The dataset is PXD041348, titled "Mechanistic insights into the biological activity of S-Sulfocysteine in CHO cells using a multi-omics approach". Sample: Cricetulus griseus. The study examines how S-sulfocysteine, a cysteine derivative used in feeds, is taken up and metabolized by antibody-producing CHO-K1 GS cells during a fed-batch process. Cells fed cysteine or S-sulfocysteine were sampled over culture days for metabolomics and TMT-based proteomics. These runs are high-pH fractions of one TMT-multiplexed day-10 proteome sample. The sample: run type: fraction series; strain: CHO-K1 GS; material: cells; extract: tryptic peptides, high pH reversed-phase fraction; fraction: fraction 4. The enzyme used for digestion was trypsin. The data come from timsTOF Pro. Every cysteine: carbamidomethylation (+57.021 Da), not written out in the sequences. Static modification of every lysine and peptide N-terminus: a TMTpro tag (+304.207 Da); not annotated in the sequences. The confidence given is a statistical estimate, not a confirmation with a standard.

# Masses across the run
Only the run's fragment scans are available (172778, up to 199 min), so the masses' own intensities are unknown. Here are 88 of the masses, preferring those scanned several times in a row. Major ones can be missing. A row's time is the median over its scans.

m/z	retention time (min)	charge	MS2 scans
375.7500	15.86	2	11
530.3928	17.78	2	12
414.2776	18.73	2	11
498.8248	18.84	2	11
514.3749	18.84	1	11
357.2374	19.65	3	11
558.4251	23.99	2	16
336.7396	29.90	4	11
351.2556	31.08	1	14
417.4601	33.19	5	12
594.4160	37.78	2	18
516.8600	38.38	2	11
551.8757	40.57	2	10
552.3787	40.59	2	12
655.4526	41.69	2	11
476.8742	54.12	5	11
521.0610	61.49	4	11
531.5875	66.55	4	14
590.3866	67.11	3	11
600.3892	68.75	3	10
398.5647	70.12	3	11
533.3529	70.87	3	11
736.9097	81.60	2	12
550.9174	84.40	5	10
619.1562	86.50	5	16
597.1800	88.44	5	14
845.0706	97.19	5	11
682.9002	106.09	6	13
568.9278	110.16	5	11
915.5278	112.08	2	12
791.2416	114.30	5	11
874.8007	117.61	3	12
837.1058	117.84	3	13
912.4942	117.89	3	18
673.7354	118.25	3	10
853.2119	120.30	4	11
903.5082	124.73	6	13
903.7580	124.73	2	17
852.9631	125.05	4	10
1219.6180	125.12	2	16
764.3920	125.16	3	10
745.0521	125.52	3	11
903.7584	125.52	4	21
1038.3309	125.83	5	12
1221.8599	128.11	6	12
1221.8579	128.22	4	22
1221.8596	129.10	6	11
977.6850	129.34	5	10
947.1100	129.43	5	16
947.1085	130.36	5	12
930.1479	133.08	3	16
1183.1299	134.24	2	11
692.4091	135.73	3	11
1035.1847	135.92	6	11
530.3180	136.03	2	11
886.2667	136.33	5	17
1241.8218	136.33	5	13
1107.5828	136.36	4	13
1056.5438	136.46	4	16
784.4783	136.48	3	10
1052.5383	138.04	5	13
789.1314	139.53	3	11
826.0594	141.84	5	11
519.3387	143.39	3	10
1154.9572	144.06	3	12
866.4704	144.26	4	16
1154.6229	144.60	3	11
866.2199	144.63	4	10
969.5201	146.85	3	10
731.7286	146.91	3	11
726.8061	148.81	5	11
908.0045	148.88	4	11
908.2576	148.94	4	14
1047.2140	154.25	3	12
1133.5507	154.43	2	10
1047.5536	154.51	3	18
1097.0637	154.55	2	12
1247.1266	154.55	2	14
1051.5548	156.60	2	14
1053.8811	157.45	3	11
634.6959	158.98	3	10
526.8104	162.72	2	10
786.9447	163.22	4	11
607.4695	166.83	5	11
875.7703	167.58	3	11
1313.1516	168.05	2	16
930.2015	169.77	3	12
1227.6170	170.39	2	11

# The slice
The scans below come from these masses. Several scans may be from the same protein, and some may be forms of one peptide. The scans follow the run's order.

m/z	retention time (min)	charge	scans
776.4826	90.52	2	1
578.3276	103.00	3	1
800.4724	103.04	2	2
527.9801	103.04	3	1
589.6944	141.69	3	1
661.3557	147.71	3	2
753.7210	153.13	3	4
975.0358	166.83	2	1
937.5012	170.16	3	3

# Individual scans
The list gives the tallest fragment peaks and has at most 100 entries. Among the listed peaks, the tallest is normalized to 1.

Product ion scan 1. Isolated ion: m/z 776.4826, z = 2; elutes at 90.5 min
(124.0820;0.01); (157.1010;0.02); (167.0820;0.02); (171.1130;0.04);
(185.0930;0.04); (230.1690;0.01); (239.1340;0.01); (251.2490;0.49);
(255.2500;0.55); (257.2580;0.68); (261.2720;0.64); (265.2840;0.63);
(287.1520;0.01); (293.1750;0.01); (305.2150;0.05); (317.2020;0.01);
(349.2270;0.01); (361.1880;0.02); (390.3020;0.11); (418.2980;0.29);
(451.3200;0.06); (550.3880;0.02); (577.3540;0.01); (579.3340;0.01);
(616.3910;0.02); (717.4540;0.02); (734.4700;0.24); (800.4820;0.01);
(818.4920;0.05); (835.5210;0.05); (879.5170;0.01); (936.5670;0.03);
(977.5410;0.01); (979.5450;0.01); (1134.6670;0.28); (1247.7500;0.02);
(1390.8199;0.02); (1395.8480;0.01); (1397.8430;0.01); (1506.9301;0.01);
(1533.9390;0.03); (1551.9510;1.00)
Plausible peptides: {"IPTTTPSVK": "secure, 99%"}
From: NADPH--cytochrome P450 reductase (POR, A0A8C2ML29)
What each peak is:
ion	m/z
y1	451.32
y2	550.39
y4	734.47
y5	835.52
y6	936.57
y8	1134.67
b1	418.30
b5	818.49
b5-18	800.48
a1	390.30
p	1551.95
tag ion	305.22

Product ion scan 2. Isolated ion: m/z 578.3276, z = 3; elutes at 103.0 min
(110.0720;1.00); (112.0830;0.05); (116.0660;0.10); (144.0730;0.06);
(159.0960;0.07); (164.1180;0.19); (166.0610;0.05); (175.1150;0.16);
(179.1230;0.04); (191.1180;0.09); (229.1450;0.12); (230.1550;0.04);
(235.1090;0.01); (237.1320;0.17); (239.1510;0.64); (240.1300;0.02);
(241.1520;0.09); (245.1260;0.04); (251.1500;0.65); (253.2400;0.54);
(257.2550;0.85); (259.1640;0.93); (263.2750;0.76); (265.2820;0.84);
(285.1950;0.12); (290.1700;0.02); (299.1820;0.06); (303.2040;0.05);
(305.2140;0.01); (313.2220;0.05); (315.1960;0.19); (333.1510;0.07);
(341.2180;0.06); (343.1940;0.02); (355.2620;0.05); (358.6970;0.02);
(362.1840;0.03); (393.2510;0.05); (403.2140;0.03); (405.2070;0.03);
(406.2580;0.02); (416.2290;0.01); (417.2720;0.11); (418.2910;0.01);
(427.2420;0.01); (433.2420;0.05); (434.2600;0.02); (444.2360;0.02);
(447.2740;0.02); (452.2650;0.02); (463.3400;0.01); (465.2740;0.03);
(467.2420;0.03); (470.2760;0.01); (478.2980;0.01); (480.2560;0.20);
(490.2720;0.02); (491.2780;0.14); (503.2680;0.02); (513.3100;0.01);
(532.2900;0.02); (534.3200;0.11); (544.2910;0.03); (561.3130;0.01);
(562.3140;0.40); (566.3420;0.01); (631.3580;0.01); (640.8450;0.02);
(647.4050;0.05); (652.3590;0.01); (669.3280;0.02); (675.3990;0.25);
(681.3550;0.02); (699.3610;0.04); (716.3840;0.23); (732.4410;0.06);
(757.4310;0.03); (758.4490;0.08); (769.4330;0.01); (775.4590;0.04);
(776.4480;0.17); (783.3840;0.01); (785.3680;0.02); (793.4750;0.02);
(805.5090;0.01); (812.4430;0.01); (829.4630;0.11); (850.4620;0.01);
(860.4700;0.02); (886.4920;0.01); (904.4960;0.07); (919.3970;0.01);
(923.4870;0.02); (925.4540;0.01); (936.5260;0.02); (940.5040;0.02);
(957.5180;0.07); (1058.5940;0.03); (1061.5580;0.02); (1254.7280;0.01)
Plausible peptides: {"EGALTQLHVAFSR": "secure, 99%"}
From: NADPH--cytochrome P450 reductase (POR, A0A8C2ML29)
What each peak is:
ion	m/z
y4	480.26
y5^2	290.17
y6	716.38
y6^2	358.70
y7	829.46
y8	957.52
y9	1058.59
b1	434.26
b2	491.28
b3	562.31
b4	675.40
b5	776.45
b6	904.50
y2-17	245.13
y5-18	561.31
y6-17	699.36
y7-17	812.44
y8-17	940.50
b5-18	758.45
b6-18	886.49
a1	406.26
a3	534.32
a4	647.41
immonium H	110.07
tag ion	305.21

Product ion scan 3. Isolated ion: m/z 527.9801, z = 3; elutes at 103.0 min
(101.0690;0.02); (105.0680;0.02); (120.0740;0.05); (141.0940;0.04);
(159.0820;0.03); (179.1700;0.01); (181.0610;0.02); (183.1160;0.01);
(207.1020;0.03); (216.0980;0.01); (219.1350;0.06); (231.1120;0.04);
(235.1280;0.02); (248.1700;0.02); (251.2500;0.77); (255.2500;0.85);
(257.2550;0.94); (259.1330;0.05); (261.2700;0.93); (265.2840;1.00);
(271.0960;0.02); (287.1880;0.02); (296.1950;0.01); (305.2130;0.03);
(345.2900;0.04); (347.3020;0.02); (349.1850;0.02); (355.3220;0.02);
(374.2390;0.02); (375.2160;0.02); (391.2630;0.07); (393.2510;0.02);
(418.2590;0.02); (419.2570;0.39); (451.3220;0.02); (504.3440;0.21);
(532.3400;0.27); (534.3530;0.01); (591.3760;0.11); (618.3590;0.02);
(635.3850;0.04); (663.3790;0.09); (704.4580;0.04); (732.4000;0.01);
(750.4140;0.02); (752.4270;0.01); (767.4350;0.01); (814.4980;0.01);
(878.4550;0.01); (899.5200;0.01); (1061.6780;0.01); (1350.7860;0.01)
Plausible peptides: {"NLMSQLGT(-h2o)K": "probable, 90%"}
From: Syntaxin-12 (Stx12, G3H204)
What each peak is:
ion	m/z
y1	451.32
y2	534.35
y3	591.38
y3^2	296.20
y4	704.46
b1	419.26
b2	532.34
b3	663.38
b4	750.41
b5	878.46
y3-18^2	287.19
y5-18	814.50
b4-18	732.40
a1	391.26
a2	504.34
a3	635.39
immonium Q	101.07
tag ion	305.21

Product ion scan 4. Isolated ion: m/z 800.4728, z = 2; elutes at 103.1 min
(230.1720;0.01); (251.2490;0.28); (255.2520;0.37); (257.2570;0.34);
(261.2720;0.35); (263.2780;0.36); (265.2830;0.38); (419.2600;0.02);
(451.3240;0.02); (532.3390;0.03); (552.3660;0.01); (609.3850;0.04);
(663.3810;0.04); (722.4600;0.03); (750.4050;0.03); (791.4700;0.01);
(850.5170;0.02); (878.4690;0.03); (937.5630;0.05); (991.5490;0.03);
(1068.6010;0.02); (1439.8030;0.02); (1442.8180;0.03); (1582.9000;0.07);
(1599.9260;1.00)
Relative to scan 3, this peptide measures about 18.01 Da heavier. Shared peaks include that scan's b1, b2, b3, b4, b5 and y1. Shifted by that mass: scan 3's y2 to 552.37, y3 to 609.39, y4 to 722.46.
Plausible peptides: {"NLMSQLGTK": "probable, 90%"}
From: Syntaxin-12 (Stx12, G3H204)
What each peak is:
ion	m/z
y1	451.32
y2	552.37
y3	609.39
y4	722.46
y5	850.52
y6	937.56
y7	1068.60
b1	419.26
b2	532.34
b3	663.38
b4	750.41
b5	878.47
b6	991.55
p-18^2	791.47
p	1599.93

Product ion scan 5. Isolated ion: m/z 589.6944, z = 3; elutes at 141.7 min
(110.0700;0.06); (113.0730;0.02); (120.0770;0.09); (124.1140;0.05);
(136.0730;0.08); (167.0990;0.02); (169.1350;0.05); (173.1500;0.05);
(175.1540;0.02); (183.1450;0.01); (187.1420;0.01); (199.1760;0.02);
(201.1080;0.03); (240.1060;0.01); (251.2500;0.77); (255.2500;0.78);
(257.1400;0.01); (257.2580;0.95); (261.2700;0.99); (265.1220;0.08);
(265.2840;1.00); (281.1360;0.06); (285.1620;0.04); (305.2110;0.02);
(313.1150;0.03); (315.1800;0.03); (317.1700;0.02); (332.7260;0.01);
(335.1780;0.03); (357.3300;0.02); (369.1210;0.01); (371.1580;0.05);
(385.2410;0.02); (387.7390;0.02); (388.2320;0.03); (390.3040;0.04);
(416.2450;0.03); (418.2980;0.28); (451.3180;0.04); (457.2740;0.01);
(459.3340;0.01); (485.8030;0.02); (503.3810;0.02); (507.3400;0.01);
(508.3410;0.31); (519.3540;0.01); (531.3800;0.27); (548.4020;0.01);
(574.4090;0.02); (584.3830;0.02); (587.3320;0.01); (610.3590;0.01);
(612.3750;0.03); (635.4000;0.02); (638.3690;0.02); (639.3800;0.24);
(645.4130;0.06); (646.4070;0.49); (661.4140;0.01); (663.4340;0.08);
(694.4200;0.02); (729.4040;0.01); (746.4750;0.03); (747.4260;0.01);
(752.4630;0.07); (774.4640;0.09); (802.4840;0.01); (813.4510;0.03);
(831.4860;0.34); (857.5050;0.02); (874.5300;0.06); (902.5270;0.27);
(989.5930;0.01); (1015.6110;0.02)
Plausible peptides: {"LLDQGALLMGK": "secure, 99%"}
From: Glutamyl-tRNA(Gln) amidotransferase subunit A, mitochondrial (Qrsl1, G3GXJ1)
What each peak is:
ion	m/z
y1	451.32
y2	508.34
y3	639.38
y4	752.46
b1	418.30
b2	531.38
b3	646.41
b4	774.46
b5	831.49
b6	902.53
b7	1015.61
a1	390.30
a2	503.38
a4	746.48
a6	874.53
tag ion	305.21

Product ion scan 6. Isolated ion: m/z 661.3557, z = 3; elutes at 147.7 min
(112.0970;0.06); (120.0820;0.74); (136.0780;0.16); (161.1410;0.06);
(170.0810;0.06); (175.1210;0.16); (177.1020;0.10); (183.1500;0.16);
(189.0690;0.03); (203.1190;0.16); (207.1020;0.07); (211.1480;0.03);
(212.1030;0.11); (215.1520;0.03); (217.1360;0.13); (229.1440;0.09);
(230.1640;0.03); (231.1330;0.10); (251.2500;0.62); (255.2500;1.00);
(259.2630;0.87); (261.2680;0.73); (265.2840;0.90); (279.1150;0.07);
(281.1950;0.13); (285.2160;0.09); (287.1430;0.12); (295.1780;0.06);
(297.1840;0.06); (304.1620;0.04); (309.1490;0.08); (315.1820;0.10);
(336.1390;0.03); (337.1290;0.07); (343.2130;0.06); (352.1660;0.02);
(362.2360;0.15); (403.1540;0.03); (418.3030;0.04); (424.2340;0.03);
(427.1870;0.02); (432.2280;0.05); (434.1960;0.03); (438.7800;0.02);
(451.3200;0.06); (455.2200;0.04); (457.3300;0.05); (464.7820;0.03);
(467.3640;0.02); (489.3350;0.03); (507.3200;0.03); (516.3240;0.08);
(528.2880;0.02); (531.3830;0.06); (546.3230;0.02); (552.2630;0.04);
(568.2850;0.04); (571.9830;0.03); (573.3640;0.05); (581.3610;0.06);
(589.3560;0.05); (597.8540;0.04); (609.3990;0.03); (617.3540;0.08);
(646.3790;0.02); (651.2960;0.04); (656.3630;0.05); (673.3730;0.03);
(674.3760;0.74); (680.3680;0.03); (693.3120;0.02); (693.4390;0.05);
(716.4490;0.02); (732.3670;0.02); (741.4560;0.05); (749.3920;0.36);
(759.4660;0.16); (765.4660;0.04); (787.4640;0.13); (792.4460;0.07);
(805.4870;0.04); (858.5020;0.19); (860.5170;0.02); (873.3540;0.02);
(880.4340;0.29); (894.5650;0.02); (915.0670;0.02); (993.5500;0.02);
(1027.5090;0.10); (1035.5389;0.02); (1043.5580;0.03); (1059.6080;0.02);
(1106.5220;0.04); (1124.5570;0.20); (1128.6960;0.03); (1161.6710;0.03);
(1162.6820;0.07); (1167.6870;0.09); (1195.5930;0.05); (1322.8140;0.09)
Plausible peptides: {"GPGTGIAPFMGFIQER": "secure, 99%"}
From: NADPH--cytochrome P450 reductase (POR, A0A8C2ML29)
What each peak is:
ion	m/z
y1	175.12
y2	304.16
y6	749.39
y7	880.43
y8	1027.51
y9	1124.56
y10	1195.59
b1	362.24
b4	617.35
b5	674.38
b6	787.46
b7	858.50
y6-17	732.37
b5-18	656.36
a6	759.47
internal FMG	336.14
immonium F	120.08

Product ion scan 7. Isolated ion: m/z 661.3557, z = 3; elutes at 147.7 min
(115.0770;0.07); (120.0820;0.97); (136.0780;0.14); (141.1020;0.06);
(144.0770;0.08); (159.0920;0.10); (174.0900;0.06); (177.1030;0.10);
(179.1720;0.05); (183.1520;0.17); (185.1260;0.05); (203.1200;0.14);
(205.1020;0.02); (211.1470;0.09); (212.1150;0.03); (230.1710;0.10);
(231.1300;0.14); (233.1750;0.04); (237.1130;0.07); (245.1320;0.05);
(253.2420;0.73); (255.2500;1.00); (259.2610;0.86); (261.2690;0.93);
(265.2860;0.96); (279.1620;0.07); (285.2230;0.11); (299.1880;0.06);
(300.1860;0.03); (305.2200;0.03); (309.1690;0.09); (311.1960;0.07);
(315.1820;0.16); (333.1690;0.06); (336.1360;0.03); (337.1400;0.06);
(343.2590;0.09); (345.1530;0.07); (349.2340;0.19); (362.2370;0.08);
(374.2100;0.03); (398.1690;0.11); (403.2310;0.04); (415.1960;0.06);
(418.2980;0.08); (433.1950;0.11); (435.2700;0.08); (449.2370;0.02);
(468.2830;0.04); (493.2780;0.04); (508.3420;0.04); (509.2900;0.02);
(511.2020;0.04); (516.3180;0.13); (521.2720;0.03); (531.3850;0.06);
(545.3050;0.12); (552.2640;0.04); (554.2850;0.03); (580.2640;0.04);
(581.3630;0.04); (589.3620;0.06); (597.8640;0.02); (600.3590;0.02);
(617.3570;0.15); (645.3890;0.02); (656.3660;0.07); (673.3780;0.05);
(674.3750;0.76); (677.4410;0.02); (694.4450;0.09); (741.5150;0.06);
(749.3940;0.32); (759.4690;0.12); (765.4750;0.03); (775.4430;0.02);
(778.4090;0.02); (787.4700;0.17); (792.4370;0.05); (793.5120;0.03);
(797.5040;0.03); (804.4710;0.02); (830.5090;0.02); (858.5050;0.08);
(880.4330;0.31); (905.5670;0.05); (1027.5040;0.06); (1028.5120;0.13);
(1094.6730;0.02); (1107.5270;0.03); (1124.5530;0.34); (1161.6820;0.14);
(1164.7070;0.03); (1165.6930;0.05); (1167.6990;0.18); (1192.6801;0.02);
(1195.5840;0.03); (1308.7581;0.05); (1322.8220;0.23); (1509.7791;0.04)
Same precursor as scan 6 and at about the same time. The peaks in common include scan 6's b5, b6, b7, y6, y7, y8, y9 and y10.
Plausible peptides: {"GPGTGIAPFMGFIQER": "secure, 99%"}
From: NADPH--cytochrome P450 reductase (POR, A0A8C2ML29)
What each peak is:
ion	m/z
y4	545.31
y6	749.39
y7	880.43
y8	1027.50
y9	1124.55
y10	1195.58
b1	362.24
b3	516.32
b4	617.36
b5	674.38
b6	787.47
b7	858.51
y3-17	415.20
y9-17	1107.53
b5-18	656.37
a4	589.36
a6	759.47
a7	830.51
internal FMG	336.14
immonium F	120.08

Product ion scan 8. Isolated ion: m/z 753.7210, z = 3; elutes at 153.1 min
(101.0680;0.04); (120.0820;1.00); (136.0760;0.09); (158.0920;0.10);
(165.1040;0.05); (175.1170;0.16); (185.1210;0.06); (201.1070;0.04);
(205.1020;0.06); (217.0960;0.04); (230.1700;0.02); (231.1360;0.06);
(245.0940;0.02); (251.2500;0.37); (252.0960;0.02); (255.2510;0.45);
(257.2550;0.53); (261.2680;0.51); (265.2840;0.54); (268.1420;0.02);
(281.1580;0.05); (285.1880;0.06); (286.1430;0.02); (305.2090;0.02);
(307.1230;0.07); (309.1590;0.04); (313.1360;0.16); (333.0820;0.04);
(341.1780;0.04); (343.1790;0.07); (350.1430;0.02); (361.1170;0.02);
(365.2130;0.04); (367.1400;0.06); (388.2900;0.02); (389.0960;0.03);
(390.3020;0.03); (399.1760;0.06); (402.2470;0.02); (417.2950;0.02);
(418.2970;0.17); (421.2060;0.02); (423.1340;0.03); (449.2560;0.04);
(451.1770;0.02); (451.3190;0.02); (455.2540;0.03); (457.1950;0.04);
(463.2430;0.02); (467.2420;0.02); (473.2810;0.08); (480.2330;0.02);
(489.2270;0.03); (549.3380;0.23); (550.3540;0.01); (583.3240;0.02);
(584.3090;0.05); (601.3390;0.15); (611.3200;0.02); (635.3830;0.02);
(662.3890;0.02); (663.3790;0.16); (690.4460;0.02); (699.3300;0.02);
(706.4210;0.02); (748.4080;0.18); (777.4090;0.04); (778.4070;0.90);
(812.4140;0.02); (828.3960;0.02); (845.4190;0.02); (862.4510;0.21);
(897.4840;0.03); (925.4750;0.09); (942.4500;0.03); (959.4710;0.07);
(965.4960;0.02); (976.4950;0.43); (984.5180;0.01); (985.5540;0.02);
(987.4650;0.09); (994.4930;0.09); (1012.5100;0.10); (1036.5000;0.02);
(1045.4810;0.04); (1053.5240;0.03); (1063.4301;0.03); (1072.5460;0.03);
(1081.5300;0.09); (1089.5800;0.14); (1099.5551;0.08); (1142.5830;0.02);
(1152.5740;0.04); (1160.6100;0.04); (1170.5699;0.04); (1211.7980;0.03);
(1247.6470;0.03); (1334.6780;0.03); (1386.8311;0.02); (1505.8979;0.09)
Plausible peptides: {"LMNDFSSALNNFQAVQR": "secure, 99%"}
From: Syntaxin-12 (Stx12, G3H204)
What each peak is:
ion	m/z
y1	175.12
y3	402.25
y4	473.28
y5	601.34
y6	748.41
y7	862.45
y8	976.50
y9	1089.58
y10	1160.61
y11	1247.65
y12	1334.68
b1	418.30
b2	549.34
b3	663.38
b4	778.41
b5	925.48
b6	1012.51
b8	1170.57
y1-17	158.09
y5-17	584.31
y7-17	845.42
y8-17	959.47
y8-17^2	480.23
y9-17	1072.55
b6-18	994.49
b7-18	1081.53
b8-18	1152.57
a1	390.30
a3	635.38
a5	897.48
a6	984.52
a8	1142.58
internal MND	361.12
immonium F	120.08

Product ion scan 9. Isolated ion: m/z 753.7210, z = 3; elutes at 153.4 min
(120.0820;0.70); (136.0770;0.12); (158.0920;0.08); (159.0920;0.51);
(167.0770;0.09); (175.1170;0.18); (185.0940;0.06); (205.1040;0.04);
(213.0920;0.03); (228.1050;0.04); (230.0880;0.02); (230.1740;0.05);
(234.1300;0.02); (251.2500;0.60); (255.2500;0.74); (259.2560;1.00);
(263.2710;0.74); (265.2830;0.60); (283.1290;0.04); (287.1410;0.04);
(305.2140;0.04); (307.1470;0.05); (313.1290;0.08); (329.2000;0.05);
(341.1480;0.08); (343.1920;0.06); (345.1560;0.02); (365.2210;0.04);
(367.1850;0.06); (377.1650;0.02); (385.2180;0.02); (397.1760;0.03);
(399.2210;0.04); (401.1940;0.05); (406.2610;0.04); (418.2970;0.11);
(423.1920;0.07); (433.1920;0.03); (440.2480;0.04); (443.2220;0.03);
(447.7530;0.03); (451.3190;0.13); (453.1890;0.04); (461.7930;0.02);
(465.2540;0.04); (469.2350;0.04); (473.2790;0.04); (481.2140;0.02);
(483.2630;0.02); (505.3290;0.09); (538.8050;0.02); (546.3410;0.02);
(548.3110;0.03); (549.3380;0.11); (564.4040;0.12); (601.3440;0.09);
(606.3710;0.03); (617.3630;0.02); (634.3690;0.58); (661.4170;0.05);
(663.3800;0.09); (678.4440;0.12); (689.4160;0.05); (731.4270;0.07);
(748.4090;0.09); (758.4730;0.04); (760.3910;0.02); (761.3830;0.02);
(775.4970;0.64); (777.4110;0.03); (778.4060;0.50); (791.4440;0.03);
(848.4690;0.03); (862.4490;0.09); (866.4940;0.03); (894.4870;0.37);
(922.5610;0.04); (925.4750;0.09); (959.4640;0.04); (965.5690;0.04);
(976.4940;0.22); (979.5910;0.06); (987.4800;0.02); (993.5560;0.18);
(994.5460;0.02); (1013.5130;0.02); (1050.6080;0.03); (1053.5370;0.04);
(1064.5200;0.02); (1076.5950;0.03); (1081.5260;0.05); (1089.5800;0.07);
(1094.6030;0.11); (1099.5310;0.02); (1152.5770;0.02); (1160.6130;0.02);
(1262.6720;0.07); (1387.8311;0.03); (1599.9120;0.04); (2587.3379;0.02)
Same precursor as scan 8 and at about the same time. Shared peaks include that scan's y1, y4, y5, y6, y7, y8, y9 and y10.
Plausible peptides: {"LMNDFSSALNNFQAVQR": "secure, 99%"}
From: Syntaxin-12 (Stx12, G3H204)
What each peak is:
ion	m/z
y1	175.12
y4	473.28
y5	601.34
y6	748.41
y7	862.45
y8	976.49
y9	1089.58
y10	1160.61
b1	418.30
b2	549.34
b3	663.38
b4	778.41
b5	925.48
b7	1099.53
y1-17	158.09
y3-17	385.22
y8-17	959.46
b4-18	760.39
b4-17	761.38
b7-18	1081.53
immonium F	120.08
tag ion	305.21

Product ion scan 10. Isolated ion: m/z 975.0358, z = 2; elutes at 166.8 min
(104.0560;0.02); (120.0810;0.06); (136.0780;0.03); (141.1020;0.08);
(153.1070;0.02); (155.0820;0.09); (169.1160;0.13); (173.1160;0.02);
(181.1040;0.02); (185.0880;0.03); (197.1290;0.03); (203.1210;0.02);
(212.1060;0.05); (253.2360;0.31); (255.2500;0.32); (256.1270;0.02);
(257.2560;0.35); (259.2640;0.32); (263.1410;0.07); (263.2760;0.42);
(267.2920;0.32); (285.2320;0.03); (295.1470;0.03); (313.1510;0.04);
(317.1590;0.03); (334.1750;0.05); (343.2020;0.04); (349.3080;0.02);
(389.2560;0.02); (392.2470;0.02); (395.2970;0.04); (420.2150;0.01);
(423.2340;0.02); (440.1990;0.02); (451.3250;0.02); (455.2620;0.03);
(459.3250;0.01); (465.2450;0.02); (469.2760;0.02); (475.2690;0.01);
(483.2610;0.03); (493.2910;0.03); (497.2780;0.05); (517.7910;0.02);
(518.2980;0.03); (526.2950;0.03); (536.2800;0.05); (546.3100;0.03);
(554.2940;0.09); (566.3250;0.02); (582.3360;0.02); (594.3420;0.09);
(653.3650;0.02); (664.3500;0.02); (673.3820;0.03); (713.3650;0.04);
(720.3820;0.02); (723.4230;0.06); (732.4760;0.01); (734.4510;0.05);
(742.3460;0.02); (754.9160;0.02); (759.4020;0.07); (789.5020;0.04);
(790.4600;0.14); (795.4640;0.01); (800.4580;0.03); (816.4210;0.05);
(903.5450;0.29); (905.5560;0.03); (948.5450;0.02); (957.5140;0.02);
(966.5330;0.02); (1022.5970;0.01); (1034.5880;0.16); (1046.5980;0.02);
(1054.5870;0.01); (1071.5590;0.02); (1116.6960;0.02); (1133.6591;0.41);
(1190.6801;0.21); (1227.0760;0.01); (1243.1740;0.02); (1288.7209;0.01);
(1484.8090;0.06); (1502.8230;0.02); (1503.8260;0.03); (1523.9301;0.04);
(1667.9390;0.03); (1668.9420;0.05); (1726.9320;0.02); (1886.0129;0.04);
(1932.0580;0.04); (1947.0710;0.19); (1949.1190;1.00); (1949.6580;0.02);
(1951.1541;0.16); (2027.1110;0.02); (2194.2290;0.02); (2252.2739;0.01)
Plausible peptides: {"STTPVIMVGPGTGIAPF": "secure, 99%"}
From: NADPH--cytochrome P450 reductase (POR, A0A8C2ML29)
What each peak is:
ion	m/z
y2	263.14
y3	334.18
y8	759.40
y9	816.42
b1	392.25
b2	493.29
b3	594.34
b5	790.46
b6	903.55
b7	1034.59
b8	1133.66
b9	1190.68
b13	1502.82
b4-18	673.38
b13-18	1484.81
b15-18	1668.94
p-17^2	966.53
internal PGT	256.13
internal GPGT	313.15
immonium F	120.08
b13 13C	1503.83

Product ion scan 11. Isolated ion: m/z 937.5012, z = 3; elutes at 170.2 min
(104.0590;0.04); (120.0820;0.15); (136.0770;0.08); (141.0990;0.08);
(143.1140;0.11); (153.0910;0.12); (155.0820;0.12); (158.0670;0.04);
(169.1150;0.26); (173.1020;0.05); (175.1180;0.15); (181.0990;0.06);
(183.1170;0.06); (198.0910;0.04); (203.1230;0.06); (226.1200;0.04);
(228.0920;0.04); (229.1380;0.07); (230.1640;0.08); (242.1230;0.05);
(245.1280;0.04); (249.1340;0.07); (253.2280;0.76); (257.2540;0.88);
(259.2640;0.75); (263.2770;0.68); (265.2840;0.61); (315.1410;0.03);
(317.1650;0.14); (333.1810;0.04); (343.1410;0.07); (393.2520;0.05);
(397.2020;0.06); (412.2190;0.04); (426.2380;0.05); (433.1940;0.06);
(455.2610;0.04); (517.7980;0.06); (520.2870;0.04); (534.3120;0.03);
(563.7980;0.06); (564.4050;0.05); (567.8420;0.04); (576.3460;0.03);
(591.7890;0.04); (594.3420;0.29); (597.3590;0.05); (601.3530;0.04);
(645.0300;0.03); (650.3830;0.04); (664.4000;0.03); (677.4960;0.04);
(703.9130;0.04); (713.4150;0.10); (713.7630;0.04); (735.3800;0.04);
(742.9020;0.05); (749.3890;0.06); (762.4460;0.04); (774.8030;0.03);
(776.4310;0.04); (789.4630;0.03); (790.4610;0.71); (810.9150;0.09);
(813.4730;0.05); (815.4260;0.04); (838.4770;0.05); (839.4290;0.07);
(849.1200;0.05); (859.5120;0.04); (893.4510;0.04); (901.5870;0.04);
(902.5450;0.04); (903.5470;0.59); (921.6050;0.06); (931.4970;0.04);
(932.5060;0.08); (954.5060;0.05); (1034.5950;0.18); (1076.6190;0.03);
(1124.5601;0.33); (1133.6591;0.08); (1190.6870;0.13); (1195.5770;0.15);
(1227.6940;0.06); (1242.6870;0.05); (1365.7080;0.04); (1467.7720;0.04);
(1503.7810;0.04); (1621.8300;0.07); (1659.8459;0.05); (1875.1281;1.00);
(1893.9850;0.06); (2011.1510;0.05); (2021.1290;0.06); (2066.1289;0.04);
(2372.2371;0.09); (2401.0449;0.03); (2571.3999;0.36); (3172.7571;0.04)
Compared with scan 6, the neutral mass is about 828.44 Da heavier. The peaks in common include that scan's y1, y6, y9 and y10. Moved by the same mass: scan 6's b1 to 1190.69 (b9 here).
Plausible peptides: {"STTPVIMVGPGTGIAPFMGFIQER": "probable, 90%"}
From: NADPH--cytochrome P450 reductase (POR, A0A8C2ML29)
What each peak is:
ion	m/z
y1	175.12
y6	749.39
y9	1124.56
y10	1195.58
y12	1365.71
y15^2	810.92
y16^2	839.43
b3	594.34
b5	790.46
b6	903.55
b7	1034.60
b8	1133.66
b9	1190.69
y16-18	1659.85
p-18^3	931.50
internal PGTGI	426.24
internal PFMG	433.19
immonium F	120.08

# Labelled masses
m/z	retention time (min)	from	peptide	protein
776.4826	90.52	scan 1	IPTTTPSVK	POR
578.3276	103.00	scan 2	EGALTQLHVAFSR	POR
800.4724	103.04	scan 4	NLMSQLGTK	Stx12
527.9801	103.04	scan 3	NLMSQLGT(-h2o)K	Stx12
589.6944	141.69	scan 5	LLDQGALLMGK	Qrsl1
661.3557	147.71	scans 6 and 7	GPGTGIAPFMGFIQER	POR
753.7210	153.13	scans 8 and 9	LMNDFSSALNNFQAVQR	Stx12
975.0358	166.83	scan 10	STTPVIMVGPGTGIAPF	POR
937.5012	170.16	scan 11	STTPVIMVGPGTGIAPFMGFIQER	POR

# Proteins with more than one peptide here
- Scans 1, 2, 6, 7, 10 and 11: 5 peptides of NADPH--cytochrome P450 reductase (POR, A0A8C2ML29). These scans cover residues 57-65, 524-547 and 585-597 of its 678 residues.
- Scans 3, 4, 8 and 9: 2 peptides of Syntaxin-12 (Stx12, G3H204). These scans cover residues 45-53 and 106-122 of its 274 residues.